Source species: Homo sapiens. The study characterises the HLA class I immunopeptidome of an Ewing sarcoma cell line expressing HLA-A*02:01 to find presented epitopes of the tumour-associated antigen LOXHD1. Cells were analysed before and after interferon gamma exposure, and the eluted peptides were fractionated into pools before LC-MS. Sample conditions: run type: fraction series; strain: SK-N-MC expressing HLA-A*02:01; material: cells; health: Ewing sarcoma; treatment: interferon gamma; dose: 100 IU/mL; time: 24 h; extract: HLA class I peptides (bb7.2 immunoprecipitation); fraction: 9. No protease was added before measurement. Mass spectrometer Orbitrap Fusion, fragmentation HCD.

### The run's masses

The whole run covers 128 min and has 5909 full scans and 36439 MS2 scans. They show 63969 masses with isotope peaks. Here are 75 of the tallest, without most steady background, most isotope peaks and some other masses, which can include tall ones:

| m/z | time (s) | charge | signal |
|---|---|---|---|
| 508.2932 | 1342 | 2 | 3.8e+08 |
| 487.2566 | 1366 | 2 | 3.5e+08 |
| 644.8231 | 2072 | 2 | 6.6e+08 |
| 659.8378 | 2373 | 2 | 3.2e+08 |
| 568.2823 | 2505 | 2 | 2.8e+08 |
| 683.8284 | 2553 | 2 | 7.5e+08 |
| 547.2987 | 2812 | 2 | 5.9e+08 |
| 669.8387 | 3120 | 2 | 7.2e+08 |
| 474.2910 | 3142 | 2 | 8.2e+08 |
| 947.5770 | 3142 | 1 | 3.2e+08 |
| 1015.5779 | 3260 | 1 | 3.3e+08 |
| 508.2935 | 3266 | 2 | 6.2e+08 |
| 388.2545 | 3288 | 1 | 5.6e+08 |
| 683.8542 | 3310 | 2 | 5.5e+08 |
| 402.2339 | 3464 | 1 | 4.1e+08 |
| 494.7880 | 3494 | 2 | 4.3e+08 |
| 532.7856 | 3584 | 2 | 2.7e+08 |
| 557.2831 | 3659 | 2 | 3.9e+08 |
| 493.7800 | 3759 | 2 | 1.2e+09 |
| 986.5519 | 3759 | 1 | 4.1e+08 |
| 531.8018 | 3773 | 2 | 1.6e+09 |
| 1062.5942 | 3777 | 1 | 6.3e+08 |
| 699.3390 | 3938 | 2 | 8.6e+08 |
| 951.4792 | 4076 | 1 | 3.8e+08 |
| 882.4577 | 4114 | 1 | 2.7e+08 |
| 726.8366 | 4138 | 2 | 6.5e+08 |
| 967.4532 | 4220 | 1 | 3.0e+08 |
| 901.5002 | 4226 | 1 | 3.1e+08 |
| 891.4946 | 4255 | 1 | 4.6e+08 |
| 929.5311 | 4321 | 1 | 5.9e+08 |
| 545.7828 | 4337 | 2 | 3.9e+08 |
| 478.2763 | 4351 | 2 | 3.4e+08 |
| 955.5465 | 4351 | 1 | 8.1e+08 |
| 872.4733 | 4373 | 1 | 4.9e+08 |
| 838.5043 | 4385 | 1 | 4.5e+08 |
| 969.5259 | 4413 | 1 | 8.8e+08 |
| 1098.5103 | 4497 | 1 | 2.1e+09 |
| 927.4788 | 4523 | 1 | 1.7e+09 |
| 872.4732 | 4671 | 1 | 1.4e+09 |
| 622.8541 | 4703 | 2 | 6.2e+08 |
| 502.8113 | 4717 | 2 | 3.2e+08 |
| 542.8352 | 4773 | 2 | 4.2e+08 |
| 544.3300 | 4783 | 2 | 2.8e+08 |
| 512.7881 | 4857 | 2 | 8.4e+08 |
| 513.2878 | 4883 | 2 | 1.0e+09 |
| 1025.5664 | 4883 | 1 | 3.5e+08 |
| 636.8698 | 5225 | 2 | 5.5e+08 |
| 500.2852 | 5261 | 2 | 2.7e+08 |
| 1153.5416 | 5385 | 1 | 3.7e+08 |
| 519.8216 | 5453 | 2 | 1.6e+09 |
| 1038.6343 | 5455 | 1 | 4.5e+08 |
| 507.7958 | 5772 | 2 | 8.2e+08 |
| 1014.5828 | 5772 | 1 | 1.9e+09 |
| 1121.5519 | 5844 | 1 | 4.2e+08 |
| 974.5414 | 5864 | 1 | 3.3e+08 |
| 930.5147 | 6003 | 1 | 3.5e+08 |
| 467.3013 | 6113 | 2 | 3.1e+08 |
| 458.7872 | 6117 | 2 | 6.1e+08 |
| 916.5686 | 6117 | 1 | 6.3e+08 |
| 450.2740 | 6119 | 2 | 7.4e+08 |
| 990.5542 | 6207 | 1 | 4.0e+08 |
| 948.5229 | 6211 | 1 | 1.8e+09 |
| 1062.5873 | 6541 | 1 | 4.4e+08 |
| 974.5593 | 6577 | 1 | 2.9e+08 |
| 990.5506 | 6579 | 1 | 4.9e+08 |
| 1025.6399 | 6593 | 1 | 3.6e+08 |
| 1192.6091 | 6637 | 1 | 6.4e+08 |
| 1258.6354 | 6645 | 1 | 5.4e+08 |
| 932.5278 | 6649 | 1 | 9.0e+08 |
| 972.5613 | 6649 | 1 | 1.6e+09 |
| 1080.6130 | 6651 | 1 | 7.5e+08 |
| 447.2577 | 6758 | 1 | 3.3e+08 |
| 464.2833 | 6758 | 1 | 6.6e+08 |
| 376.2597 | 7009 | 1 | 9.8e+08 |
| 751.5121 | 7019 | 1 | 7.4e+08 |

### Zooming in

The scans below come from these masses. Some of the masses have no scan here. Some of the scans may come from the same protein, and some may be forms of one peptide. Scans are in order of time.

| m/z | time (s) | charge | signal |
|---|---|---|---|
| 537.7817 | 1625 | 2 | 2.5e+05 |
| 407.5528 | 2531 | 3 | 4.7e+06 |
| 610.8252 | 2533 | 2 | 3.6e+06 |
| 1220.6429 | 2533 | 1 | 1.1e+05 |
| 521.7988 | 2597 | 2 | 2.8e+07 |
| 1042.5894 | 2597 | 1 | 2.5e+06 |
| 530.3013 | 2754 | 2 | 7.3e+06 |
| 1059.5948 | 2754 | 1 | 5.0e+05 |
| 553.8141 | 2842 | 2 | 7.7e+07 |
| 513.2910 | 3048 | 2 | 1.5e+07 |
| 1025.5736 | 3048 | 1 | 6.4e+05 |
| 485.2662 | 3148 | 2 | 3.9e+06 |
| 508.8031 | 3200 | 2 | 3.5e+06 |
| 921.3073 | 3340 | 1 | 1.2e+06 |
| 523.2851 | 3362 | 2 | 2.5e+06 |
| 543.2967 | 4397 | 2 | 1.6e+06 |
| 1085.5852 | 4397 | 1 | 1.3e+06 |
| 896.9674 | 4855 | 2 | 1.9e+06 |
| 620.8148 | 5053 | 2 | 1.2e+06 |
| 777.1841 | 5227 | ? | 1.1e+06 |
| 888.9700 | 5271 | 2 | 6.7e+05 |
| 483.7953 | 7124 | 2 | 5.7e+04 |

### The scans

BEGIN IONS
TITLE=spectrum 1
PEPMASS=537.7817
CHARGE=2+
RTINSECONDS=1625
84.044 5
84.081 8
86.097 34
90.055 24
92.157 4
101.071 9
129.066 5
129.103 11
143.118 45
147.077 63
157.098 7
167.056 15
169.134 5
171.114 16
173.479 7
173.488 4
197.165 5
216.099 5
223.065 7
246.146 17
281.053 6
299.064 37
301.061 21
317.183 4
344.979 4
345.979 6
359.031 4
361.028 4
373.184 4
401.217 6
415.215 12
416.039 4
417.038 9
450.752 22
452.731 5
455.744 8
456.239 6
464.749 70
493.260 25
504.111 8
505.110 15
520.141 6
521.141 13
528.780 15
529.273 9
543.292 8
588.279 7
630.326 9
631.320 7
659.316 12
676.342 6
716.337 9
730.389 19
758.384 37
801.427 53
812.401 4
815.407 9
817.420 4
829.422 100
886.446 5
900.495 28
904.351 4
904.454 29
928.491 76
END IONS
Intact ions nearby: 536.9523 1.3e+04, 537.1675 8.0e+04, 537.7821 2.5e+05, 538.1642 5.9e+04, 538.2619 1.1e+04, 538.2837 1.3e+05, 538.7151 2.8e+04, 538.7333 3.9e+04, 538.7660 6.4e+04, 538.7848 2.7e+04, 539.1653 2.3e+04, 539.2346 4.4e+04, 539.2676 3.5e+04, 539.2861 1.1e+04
Peptide matches:
- GLSERSQAVGA (99%)
From: Cation-independent mannose-6-phosphate receptor (IGF2R, P11717)
Annotation: 90.055 -> y1 | 147.077 -> y2 | 246.146 -> y3 | 317.183 -> y4 | 817.420 -> y8 | 904.454 -> y9 | 452.731 -> y9^2 | 171.114 -> b2 | 543.292 -> b5 | 630.326 -> b6 | 758.384 -> b7 | 829.422 -> b8 | 415.215 -> b8^2 | 928.491 -> b9 | 464.749 -> b9^2 | 493.260 -> b10^2 | 129.066 -> y2-18 | 886.446 -> y9-18 | 812.401 -> b8-17 | 455.744 -> b9-18^2 | 456.239 -> b9-17^2 | 143.118 -> a2 | 730.389 -> a7 | 801.427 -> a8 | 900.495 -> a9 | 528.780 -> prec-18^2 | 529.273 -> prec-17^2 | 129.103 -> int VG-28 | 157.098 -> int VG | 216.099 -> int SQ | 373.184 -> int SER | 84.044 -> immonium E-18 | 86.097 -> immonium L/I | 101.071 -> immonium Q

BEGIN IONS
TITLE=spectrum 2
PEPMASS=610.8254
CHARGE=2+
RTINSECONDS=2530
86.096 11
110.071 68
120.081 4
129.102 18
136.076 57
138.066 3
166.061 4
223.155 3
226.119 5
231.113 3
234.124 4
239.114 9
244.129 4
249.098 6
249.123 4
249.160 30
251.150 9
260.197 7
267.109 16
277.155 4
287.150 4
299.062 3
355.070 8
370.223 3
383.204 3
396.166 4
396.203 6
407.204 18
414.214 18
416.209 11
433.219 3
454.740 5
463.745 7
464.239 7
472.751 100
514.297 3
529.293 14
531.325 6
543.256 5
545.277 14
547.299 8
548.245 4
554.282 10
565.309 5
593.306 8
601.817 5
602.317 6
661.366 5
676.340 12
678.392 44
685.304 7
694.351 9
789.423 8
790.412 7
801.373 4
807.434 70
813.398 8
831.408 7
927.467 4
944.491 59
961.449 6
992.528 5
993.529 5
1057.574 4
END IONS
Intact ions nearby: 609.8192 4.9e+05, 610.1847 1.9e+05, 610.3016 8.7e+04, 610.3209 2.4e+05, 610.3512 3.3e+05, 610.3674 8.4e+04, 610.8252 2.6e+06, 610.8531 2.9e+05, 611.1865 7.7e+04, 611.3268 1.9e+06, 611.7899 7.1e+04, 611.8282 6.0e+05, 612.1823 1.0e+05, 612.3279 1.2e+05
Peptide matches:
- YLHEFRDKL (99%)
From: Cyclin-dependent kinase inhibitor 3 (CDKN3, Q16667)
Annotation: 260.197 -> y2 | 531.325 -> y4 | 678.392 -> y5 | 807.434 -> y6 | 944.491 -> y7 | 472.751 -> y7^2 | 1057.574 -> y8 | 529.293 -> y8^2 | 277.155 -> b2 | 414.214 -> b3 | 543.256 -> b4 | 961.449 -> b7 | 545.277 -> b8^2 | 514.297 -> y4-17 | 661.366 -> y5-17 | 789.423 -> y6-18 | 790.412 -> y6-17 | 927.467 -> y7-17 | 463.745 -> y7-18^2 | 464.239 -> y7-17^2 | 396.203 -> b3-18 | 249.160 -> a2 | 601.817 -> prec-18^2 | 602.317 -> prec-17^2 | 223.155 -> int LH-28 | 239.114 -> int HE-28 | 244.129 -> int DK | 249.098 -> int HE-18 | 251.150 -> int LH | 267.109 -> int HE | 433.219 -> int EFR | 547.299 -> int FRDK | 548.245 -> int EFRD | 86.096 -> immonium L/I | 110.071 -> immonium H | 120.081 -> immonium F | 136.076 -> immonium Y

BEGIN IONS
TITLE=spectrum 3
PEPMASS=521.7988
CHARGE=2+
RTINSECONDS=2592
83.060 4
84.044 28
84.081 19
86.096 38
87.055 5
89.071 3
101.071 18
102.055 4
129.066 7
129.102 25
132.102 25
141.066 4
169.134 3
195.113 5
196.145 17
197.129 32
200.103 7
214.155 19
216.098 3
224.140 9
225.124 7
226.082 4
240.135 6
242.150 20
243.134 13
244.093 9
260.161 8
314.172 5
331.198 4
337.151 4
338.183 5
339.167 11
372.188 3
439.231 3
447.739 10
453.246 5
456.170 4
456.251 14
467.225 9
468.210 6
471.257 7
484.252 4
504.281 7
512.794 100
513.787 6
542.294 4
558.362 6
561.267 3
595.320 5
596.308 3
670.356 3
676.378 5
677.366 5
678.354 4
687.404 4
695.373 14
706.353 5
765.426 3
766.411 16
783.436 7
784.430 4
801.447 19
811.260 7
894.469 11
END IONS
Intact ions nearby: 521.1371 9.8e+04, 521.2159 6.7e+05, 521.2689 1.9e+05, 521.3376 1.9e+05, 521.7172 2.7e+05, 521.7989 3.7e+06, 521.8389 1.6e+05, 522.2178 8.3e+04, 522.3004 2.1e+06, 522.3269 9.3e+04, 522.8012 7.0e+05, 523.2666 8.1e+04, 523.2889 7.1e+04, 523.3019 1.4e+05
Peptide matches:
- QLNEKVAQL (99%)
From: Lanosterol 14-alpha demethylase (CYP51A1, Q16850)
Annotation: 132.102 -> y1 | 260.161 -> y2 | 331.198 -> y3 | 558.362 -> y5 | 687.404 -> y6 | 801.447 -> y7 | 242.150 -> b2 | 783.436 -> b7 | 456.251 -> b8^2 | 243.134 -> y2-17 | 314.172 -> y3-17 | 224.140 -> b2-18 | 225.124 -> b2-17 | 338.183 -> b3-18 | 339.167 -> b3-17 | 467.225 -> b4-18 | 468.210 -> b4-17 | 595.320 -> b5-18 | 596.308 -> b5-17 | 695.373 -> b6-17 | 765.426 -> b7-18 | 766.411 -> b7-17 | 894.469 -> b8-17 | 447.739 -> b8-17^2 | 101.071 -> a1 | 214.155 -> a2 | 512.794 -> prec-18^2 | 200.103 -> int AQ | 216.098 -> int NE-28 | 226.082 -> int NE-18 | 244.093 -> int NE | 372.188 -> int NEK | 471.257 -> int NEKV | 84.044 -> immonium E-18 | 84.081 -> immonium K-17 | 86.096 -> immonium L/I | 87.055 -> immonium N | 102.055 -> immonium E

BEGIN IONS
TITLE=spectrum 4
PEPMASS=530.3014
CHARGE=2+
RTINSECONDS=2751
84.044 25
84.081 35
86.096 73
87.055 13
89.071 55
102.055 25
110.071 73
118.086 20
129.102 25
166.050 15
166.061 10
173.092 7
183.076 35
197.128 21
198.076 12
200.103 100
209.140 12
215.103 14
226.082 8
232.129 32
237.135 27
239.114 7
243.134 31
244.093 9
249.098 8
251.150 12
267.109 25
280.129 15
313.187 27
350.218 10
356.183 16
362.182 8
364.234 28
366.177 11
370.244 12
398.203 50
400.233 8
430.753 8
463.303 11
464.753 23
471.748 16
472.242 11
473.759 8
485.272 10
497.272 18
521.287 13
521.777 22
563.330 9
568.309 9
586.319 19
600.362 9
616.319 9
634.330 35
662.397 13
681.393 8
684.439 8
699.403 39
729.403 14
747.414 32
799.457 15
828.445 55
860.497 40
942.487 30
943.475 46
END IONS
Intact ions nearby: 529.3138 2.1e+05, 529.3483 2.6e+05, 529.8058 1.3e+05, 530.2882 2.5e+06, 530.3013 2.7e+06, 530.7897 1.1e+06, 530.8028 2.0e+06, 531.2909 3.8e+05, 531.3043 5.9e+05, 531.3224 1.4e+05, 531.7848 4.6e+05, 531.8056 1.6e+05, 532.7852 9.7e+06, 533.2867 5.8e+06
Peptide matches:
- AQLLHVHEI (99%)
From: Protein PHTF2 (PHTF2, Q8N3S3)
Annotation: 398.203 -> y3 | 497.272 -> y4 | 634.330 -> y5 | 747.414 -> y6 | 860.497 -> y7 | 430.753 -> y7^2 | 200.103 -> b2 | 313.187 -> b3 | 563.330 -> b5 | 662.397 -> b6 | 799.457 -> b7 | 400.233 -> b7^2 | 464.753 -> b8^2 | 243.134 -> y2-18 | 616.319 -> y5-18 | 729.403 -> y6-18 | 183.076 -> b2-17 | 209.140 -> int HV-28 | 237.135 -> int HV | 239.114 -> int HE-28 | 249.098 -> int HE-18 | 251.150 -> int LH | 267.109 -> int HE | 350.218 -> int LHV | 364.234 -> int LLH | 366.177 -> int VHE | 463.303 -> int LLHV | 84.044 -> immonium E-18 | 86.096 -> immonium L/I | 102.055 -> immonium E | 110.071 -> immonium H

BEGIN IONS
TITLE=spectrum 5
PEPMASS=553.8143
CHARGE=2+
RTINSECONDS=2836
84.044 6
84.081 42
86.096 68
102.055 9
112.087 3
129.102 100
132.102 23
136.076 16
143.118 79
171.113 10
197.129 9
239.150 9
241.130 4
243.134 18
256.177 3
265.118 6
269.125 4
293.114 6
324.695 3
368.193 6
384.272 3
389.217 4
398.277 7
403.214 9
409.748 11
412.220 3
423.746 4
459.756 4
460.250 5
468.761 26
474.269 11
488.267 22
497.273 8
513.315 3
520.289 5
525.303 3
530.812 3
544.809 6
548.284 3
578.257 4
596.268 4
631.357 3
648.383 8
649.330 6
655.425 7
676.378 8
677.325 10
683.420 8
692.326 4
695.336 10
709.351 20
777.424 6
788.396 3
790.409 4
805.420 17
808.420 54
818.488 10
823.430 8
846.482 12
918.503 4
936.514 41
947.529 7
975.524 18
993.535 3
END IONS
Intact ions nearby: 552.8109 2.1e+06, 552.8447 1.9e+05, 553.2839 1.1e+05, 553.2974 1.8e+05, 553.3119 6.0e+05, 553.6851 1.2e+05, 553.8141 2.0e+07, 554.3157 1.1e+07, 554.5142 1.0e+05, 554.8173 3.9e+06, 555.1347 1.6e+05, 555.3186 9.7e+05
Peptide matches:
- GLKVREYEL (99%)
From: Large ribosomal subunit protein uL5 (RPL11, P62913)
Annotation: 132.102 -> y1 | 709.351 -> y5 | 808.420 -> y6 | 936.514 -> y7 | 468.761 -> y7^2 | 525.303 -> y8^2 | 171.113 -> b2 | 398.277 -> b4 | 683.420 -> b6 | 846.482 -> b7 | 423.746 -> b7^2 | 975.524 -> b8 | 488.267 -> b8^2 | 243.134 -> y2-18 | 692.326 -> y5-17 | 790.409 -> y6-18 | 918.503 -> y7-18 | 459.756 -> y7-18^2 | 460.250 -> y7-17^2 | 143.118 -> a2 | 655.425 -> a6 | 818.488 -> a7 | 947.529 -> a8 | 544.809 -> prec-18^2 | 256.177 -> int VR | 265.118 -> int EY-28 | 293.114 -> int EY | 384.272 -> int KVR | 513.315 -> int KVRE | 548.284 -> int VREY | 578.257 -> int REYE | 84.044 -> immonium E-18 | 84.081 -> immonium K-17 | 86.096 -> immonium L/I | 102.055 -> immonium E | 112.087 -> immonium R-17 | 136.076 -> immonium Y

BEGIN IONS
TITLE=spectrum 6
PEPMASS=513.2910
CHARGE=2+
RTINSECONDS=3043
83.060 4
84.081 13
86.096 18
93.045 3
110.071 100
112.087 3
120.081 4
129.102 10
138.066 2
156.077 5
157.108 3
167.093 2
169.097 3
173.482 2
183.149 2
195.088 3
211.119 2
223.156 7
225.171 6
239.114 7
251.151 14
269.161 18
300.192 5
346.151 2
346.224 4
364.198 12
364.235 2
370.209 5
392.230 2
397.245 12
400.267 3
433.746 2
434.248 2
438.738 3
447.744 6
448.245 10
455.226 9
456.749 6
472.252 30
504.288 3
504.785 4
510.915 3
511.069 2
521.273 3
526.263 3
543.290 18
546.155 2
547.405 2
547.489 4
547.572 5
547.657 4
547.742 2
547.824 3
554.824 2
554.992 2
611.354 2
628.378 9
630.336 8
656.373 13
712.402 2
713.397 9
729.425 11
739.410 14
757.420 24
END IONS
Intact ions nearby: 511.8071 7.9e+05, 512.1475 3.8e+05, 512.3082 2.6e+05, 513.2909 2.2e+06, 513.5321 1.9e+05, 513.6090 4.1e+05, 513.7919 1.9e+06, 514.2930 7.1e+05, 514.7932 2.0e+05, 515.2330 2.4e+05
Peptide matches:
- RISDAITHL (99%)
From: CCR4-NOT transcription complex subunit 10 (CNOT10, Q9H9A5)
Annotation: 269.161 -> y2 | 370.209 -> y3 | 472.252 -> b4 | 543.290 -> b5 | 656.373 -> b6 | 757.420 -> b7 | 447.744 -> b8^2 | 455.226 -> b4-17 | 526.263 -> b5-17 | 739.410 -> b7-18 | 438.738 -> b8-18^2 | 628.378 -> a6 | 729.425 -> a7 | 504.288 -> prec-18^2 | 211.119 -> int TH-28 | 239.114 -> int TH | 86.096 -> immonium L/I | 110.071 -> immonium H | 112.087 -> immonium R-17
Probably mixed in: HLLHEPPAL/2 at m/z 513.79, with 251.151 -> b2 | 300.192 -> y3 | 364.235 -> b3 | 397.245 -> y4 | 630.336 -> b5

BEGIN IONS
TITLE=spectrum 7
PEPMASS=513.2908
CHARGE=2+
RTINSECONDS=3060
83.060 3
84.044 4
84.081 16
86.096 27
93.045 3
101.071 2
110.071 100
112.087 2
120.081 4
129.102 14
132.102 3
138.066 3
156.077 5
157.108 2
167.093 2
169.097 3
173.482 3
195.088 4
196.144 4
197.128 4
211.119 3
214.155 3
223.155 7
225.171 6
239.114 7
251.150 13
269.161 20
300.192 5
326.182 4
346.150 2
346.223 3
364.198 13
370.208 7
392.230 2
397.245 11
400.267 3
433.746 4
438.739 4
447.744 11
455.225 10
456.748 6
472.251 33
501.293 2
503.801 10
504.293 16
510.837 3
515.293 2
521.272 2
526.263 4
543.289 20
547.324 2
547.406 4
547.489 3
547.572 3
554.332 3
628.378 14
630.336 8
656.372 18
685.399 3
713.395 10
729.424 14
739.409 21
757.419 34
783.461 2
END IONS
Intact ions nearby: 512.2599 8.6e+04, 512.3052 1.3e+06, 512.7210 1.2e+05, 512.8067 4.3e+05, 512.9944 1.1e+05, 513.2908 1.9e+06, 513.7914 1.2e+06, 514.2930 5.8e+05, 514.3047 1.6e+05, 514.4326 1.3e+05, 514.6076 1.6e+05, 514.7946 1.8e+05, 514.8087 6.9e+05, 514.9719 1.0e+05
Same precursor as scan 6 and at about the same time. Recurring here: that scan's b4, b5, b6, b7, b8^2, y2 and y3.
Peptide matches:
- RISDAITHL (99%)
From: CCR4-NOT transcription complex subunit 10 (CNOT10, Q9H9A5)
Annotation: 132.102 -> y1 | 269.161 -> y2 | 370.208 -> y3 | 554.332 -> y5 | 472.251 -> b4 | 543.289 -> b5 | 656.372 -> b6 | 757.419 -> b7 | 447.744 -> b8^2 | 455.225 -> b4-17 | 526.263 -> b5-17 | 739.409 -> b7-18 | 438.739 -> b8-18^2 | 515.293 -> a5 | 628.378 -> a6 | 729.424 -> a7 | 211.119 -> int TH-28 | 239.114 -> int TH | 86.096 -> immonium L/I | 110.071 -> immonium H | 112.087 -> immonium R-17
Probably mixed in: HLLHEPPAL/2 at m/z 513.79, with 251.150 -> b2 | 300.192 -> y3 | 397.245 -> y4 | 501.293 -> b4 | 630.336 -> b5

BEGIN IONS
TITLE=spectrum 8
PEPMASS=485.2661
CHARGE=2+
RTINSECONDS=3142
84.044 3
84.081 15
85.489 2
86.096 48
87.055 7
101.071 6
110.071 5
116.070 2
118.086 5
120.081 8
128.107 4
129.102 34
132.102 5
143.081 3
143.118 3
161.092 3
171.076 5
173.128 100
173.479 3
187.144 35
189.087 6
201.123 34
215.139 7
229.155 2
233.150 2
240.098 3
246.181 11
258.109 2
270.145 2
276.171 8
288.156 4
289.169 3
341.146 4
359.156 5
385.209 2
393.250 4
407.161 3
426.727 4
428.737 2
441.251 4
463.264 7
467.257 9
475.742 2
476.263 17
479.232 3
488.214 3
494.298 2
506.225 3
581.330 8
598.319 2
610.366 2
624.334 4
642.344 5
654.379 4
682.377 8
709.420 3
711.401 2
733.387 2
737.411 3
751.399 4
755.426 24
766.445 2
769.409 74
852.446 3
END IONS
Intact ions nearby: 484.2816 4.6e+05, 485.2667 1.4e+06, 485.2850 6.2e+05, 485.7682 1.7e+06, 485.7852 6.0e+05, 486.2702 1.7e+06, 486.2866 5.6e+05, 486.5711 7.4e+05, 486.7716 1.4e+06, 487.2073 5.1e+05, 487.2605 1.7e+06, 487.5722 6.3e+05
Peptide matches:
- SLSTSTFKV (99%)
From: Cation-independent mannose-6-phosphate receptor (IGF2R, P11717)
Annotation: 118.086 -> y1 | 246.181 -> y2 | 393.250 -> y3 | 494.298 -> y4 | 581.330 -> y5 | 682.377 -> y6 | 769.409 -> y7 | 385.209 -> y7^2 | 201.123 -> b2 | 288.156 -> b3 | 852.446 -> b8 | 426.727 -> b8^2 | 229.155 -> y2-17 | 751.399 -> y7-18 | 270.145 -> b3-18 | 173.128 -> a2 | 476.263 -> prec-18^2 | 161.092 -> int ST-28 | 171.076 -> int ST-18 | 189.087 -> int ST | 276.171 -> int FK | 84.081 -> immonium K-17 | 86.096 -> immonium L/I | 120.081 -> immonium F

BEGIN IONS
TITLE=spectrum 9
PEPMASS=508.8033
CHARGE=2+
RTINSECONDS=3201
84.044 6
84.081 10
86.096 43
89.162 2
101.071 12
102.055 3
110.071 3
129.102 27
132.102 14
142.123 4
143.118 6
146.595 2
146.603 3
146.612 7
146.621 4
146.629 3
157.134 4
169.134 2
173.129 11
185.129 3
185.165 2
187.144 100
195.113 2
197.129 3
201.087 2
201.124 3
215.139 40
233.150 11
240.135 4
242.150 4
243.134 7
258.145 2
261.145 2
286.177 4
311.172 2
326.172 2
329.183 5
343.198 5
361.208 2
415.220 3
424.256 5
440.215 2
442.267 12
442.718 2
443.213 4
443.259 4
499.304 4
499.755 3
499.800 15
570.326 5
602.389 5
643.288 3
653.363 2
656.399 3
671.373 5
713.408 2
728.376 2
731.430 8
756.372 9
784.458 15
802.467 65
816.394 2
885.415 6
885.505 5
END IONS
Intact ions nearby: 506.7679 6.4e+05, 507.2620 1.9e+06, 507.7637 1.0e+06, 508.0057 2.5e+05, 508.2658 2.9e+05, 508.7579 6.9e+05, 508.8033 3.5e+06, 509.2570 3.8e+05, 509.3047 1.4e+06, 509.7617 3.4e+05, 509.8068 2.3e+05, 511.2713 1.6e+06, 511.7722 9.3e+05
Peptide matches:
- TLAEKIQTI (99%)
From: Tumor necrosis factor receptor superfamily member 6 (FAS, P25445)
Annotation: 132.102 -> y1 | 233.150 -> y2 | 361.208 -> y3 | 602.389 -> y5 | 731.430 -> y6 | 802.467 -> y7 | 215.139 -> b2 | 286.177 -> b3 | 415.220 -> b4 | 656.399 -> b6 | 784.458 -> b7 | 885.505 -> b8 | 443.259 -> b8^2 | 343.198 -> y3-18 | 197.129 -> b2-18 | 187.144 -> a2 | 499.800 -> prec-18^2 | 157.134 -> int LA-28 | 185.129 -> int LA | 201.087 -> int AE | 240.135 -> int EK-18 | 242.150 -> int IQ | 258.145 -> int EK | 311.172 -> int AEK-18 | 329.183 -> int AEK | 442.267 -> int LAEK | 84.044 -> immonium E-18 | 84.081 -> immonium K-17 | 86.096 -> immonium L/I | 101.071 -> immonium Q | 102.055 -> immonium E

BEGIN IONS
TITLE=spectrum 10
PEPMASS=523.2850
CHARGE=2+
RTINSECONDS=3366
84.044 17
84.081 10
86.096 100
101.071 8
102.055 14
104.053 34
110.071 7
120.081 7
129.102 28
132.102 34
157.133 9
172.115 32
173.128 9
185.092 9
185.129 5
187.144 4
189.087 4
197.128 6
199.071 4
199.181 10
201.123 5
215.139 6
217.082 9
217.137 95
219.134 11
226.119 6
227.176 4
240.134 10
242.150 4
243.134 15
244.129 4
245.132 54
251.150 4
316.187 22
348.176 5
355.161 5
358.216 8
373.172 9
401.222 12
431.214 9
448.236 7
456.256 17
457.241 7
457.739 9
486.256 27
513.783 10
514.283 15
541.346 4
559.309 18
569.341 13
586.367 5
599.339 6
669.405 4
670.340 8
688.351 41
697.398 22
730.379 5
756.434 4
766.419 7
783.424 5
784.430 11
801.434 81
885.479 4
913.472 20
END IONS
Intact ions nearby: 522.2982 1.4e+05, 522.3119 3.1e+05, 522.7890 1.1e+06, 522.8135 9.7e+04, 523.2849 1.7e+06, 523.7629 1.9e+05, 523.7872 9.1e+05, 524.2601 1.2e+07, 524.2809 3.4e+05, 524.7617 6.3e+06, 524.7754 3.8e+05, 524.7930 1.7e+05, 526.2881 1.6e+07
Peptide matches:
- MLIEKDPSL (99%)
From: Periphilin-1 (PPHLN1, Q8NEY8)
Annotation: 132.102 -> y1 | 219.134 -> y2 | 316.187 -> y3 | 431.214 -> y4 | 559.309 -> y5 | 688.351 -> y6 | 801.434 -> y7 | 401.222 -> y7^2 | 245.132 -> b2 | 358.216 -> b3 | 730.379 -> b6 | 457.739 -> b8^2 | 201.123 -> y2-18 | 670.340 -> y6-18 | 783.424 -> y7-18 | 217.137 -> a2 | 514.283 -> prec-18^2 | 185.092 -> int PS | 199.181 -> int LI-28 | 215.139 -> int IE-28 | 227.176 -> int LI | 243.134 -> int IE | 244.129 -> int KD | 355.161 -> int EKD-18 | 373.172 -> int EKD | 486.256 -> int IEKD | 84.044 -> immonium E-18 | 84.081 -> immonium K-17 | 86.096 -> immonium L/I | 102.055 -> immonium E | 104.053 -> immonium M
Probably mixed in: RLGELQSEL/2 at m/z 522.79, with 348.176 -> y3 | 456.256 -> b4 | 569.341 -> b5 | 697.398 -> b6 | 784.430 -> b7 | 913.472 -> b8

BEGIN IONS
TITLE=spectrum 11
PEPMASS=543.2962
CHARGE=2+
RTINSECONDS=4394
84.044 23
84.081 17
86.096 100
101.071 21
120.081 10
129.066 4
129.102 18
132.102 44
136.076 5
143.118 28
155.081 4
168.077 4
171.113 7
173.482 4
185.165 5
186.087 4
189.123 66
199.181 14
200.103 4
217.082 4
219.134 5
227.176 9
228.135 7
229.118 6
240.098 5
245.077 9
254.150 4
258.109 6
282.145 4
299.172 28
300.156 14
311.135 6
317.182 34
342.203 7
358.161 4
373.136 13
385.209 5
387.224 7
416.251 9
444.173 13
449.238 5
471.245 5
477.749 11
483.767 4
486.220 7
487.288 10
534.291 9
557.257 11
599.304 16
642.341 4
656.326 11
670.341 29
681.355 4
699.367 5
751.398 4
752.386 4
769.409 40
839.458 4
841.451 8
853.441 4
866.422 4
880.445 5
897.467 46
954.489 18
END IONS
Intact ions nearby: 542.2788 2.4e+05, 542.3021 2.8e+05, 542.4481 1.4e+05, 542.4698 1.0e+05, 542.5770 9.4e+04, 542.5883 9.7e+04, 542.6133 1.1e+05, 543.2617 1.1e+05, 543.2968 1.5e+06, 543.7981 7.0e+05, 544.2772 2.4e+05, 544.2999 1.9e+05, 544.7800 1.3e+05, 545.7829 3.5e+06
Peptide matches:
- ILDEQAVQGL (99%)
From: Epiplakin (EPPK1, P58107)
Annotation: 132.102 -> y1 | 189.123 -> y2 | 317.182 -> y3 | 416.251 -> y4 | 487.288 -> y5 | 227.176 -> b2 | 342.203 -> b3 | 471.245 -> b4 | 599.304 -> b5 | 670.341 -> b6 | 769.409 -> b7 | 897.467 -> b8 | 954.489 -> b9 | 171.113 -> y2-18 | 299.172 -> y3-18 | 300.156 -> y3-17 | 751.398 -> b7-18 | 752.386 -> b7-17 | 880.445 -> b8-17 | 199.181 -> a2 | 534.291 -> prec-18^2 | 186.087 -> int QG | 200.103 -> int QA | 217.082 -> int DE-28 | 228.135 -> int VQ | 229.118 -> int LD | 240.098 -> int EQ-18 | 245.077 -> int DE | 258.109 -> int EQ | 358.161 -> int LDE | 373.136 -> int DEQ | 444.173 -> int DEQA | 486.220 -> int LDEQ | 84.044 -> immonium E-18 | 86.096 -> immonium L/I | 101.071 -> immonium Q

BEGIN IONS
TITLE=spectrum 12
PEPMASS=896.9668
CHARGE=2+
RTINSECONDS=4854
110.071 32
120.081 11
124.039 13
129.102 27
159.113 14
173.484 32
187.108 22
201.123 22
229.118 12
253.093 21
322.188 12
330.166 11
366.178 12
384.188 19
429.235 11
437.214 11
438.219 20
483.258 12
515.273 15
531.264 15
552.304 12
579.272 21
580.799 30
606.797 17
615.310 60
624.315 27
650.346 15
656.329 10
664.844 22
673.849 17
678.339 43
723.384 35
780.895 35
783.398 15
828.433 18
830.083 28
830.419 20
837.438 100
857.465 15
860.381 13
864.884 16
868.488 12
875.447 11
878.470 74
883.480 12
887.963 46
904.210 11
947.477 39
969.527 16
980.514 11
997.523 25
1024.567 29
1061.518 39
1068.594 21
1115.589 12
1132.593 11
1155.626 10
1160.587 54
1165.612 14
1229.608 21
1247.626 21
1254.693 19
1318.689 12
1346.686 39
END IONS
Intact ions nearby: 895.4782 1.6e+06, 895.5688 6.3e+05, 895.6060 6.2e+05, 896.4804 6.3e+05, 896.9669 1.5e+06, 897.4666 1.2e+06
Peptide matches:
- GM(ox)AFRVPTANVSVVDLT (99%)
From: Glyceraldehyde-3-phosphate dehydrogenase (GAPDH, P04406)
Annotation: 1115.589 -> y11 | 579.272 -> b5 | 678.339 -> b6 | 947.477 -> b9 | 1061.518 -> b10 | 531.264 -> b10^2 | 1160.587 -> b11 | 580.799 -> b11^2 | 1247.626 -> b12 | 624.315 -> b12^2 | 1346.686 -> b13 | 673.849 -> b13^2 | 723.384 -> b14^2 | 780.895 -> b15^2 | 837.438 -> b16^2 | 330.166 -> y3-18 | 429.235 -> y4-18 | 515.273 -> b5-64 | 883.480 -> b9-64 | 997.523 -> b10-64 | 1229.608 -> b12-18 | 615.310 -> b12-18^2 | 664.844 -> b13-18^2 | 650.346 -> a6 | 1132.593 -> a11 | 1318.689 -> a13 | 887.963 -> prec-18^2 | 159.113 -> int VS-28 | 187.108 -> int VS | 201.123 -> int DL-28 | 229.118 -> int DL | 384.188 -> int PTAN | 483.258 -> int PTANV | 120.081 -> immonium F

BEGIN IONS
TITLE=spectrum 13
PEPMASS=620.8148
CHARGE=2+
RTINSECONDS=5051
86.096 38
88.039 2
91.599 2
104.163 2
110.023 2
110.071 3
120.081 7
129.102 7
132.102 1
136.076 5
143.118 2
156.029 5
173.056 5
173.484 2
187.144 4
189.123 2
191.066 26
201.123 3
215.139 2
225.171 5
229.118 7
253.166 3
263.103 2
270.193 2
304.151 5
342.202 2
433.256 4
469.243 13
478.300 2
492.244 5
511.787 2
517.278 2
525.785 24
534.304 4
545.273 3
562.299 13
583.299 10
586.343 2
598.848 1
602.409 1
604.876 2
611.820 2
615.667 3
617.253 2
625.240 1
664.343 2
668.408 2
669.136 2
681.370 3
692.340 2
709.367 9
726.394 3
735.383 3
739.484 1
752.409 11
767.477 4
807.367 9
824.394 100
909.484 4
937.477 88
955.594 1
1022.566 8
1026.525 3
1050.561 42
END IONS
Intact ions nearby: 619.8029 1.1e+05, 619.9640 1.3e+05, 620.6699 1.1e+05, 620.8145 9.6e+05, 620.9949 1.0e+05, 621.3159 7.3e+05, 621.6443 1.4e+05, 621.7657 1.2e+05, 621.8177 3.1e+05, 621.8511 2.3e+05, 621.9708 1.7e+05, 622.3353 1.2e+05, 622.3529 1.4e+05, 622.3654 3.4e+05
Peptide matches:
- RLYEFDLIDG (99%)
From: Lanosterol 14-alpha demethylase (CYP51A1, Q16850)
Annotation: 191.066 -> y2 | 304.151 -> y3 | 270.193 -> b2 | 433.256 -> b3 | 562.299 -> b4 | 709.367 -> b5 | 824.394 -> b6 | 937.477 -> b7 | 469.243 -> b7^2 | 1050.561 -> b8 | 525.785 -> b8^2 | 583.299 -> b9^2 | 173.056 -> y2-18 | 253.166 -> b2-17 | 545.273 -> b4-17 | 692.340 -> b5-17 | 807.367 -> b6-17 | 534.304 -> a4 | 681.370 -> a5 | 909.484 -> a7 | 1022.566 -> a8 | 201.123 -> int DL-28 | 229.118 -> int DL | 263.103 -> int FD | 342.202 -> int DLI | 86.096 -> immonium L/I | 88.039 -> immonium D | 120.081 -> immonium F | 136.076 -> immonium Y

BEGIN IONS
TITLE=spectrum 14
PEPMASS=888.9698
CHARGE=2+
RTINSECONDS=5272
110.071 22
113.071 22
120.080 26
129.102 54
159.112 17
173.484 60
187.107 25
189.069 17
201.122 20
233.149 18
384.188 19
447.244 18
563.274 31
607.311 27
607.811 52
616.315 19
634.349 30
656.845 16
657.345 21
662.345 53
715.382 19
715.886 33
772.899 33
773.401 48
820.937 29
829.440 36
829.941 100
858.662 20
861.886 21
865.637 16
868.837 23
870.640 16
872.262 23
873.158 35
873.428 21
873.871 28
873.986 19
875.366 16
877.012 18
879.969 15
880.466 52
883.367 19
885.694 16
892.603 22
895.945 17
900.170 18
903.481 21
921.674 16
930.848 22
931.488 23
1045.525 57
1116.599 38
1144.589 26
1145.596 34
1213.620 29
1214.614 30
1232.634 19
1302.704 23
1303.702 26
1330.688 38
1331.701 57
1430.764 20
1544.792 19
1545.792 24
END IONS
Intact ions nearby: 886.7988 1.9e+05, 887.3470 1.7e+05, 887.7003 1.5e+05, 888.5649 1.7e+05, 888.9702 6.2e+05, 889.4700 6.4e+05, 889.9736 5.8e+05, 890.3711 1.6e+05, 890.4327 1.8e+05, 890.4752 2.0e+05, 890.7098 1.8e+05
Against scan 12, the neutral mass is about 15.99 Da lighter. Moved by the same mass: that scan's b5 to 563.274, b6 to 662.345, b9 to 931.488, b10 to 1045.525, b11 to 1144.589.
Peptide matches:
- GMAFRVPTANVSVVDLT (99%)
From: Glyceraldehyde-3-phosphate dehydrogenase (GAPDH, P04406)
Annotation: 233.149 -> y2 | 447.244 -> y4 | 189.069 -> b2 | 563.274 -> b5 | 662.345 -> b6 | 931.488 -> b9 | 1045.525 -> b10 | 1144.589 -> b11 | 616.315 -> b12^2 | 1330.688 -> b13 | 715.382 -> b14^2 | 1544.792 -> b15 | 772.899 -> b15^2 | 829.440 -> b16^2 | 1213.620 -> b12-18 | 607.311 -> b12-18^2 | 656.845 -> b13-18^2 | 634.349 -> a6 | 903.481 -> a9 | 1116.599 -> a11 | 1302.704 -> a13 | 879.969 -> prec-18^2 | 384.188 -> int PTAN | 120.080 -> immonium F | 657.345 -> b13-18^2+i | 773.401 -> b15^2+i | 1145.596 -> b11+i | 1214.614 -> b12-18+i | 1303.702 -> a13+i | 1331.701 -> b13+i | 1545.792 -> b15+i

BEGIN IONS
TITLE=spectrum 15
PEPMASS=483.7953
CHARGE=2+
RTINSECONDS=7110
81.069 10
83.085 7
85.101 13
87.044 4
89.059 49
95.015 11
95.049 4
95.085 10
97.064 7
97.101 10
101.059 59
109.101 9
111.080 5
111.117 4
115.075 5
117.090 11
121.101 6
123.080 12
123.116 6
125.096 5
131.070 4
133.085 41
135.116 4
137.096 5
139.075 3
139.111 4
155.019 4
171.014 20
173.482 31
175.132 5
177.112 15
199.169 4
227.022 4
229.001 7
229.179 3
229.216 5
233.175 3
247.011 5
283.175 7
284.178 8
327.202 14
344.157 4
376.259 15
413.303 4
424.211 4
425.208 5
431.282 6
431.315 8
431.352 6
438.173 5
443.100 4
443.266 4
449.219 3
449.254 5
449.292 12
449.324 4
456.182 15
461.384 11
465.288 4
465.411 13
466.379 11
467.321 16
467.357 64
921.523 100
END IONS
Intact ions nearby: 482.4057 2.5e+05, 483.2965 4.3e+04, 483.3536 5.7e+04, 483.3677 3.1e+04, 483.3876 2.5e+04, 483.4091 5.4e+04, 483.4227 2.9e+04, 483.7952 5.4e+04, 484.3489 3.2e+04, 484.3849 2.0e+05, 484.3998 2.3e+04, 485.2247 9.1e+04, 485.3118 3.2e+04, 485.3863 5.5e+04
Peptide matches: none found

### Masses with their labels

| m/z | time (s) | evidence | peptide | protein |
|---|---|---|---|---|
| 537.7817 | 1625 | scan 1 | GLSERSQAVGA | IGF2R |
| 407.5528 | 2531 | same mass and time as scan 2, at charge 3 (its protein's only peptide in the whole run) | YLHEFRDKL | CDKN3 (rests on one peptide) |
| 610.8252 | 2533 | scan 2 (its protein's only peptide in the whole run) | YLHEFRDKL | CDKN3 (rests on one peptide) |
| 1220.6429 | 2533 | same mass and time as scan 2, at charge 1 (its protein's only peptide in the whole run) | YLHEFRDKL | CDKN3 (rests on one peptide) |
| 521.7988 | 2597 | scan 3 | QLNEKVAQL | CYP51A1 |
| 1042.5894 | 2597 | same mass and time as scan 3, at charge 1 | QLNEKVAQL | CYP51A1 |
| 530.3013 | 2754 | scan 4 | AQLLHVHEI | PHTF2 |
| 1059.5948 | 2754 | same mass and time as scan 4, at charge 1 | AQLLHVHEI | PHTF2 |
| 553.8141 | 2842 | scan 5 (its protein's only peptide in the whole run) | GLKVREYEL | RPL11 (rests on one peptide) |
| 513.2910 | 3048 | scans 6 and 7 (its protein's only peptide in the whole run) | RISDAITHL | CNOT10 (rests on one peptide) |
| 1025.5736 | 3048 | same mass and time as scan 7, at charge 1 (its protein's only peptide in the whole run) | RISDAITHL | CNOT10 (rests on one peptide) |
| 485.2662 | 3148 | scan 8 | SLSTSTFKV | IGF2R |
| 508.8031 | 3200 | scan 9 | TLAEKIQTI | FAS |
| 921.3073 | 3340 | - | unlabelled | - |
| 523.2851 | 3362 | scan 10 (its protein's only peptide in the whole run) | MLIEKDPSL | PPHLN1 (rests on one peptide) |
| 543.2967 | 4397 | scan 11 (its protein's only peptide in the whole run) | ILDEQAVQGL | EPPK1 (rests on one peptide) |
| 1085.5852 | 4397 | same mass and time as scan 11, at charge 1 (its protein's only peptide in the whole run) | ILDEQAVQGL | EPPK1 (rests on one peptide) |
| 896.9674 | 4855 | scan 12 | GM(ox)AFRVPTANVSVVDLT | GAPDH |
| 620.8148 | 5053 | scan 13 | RLYEFDLIDG | CYP51A1 |
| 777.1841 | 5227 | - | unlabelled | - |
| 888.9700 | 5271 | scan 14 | GMAFRVPTANVSVVDLT | GAPDH |
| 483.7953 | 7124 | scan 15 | unlabelled | - |

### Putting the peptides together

- Scans 1 and 8: 2 peptides of Cation-independent mannose-6-phosphate receptor (IGF2R, P11717). These scans cover residues 1819-1827 and 2298-2308 of its 2491 residues.
- Scans 3 and 13: 2 peptides of Lanosterol 14-alpha demethylase (CYP51A1, Q16850). These scans cover residues 224-232 and 474-483 of its 509 residues.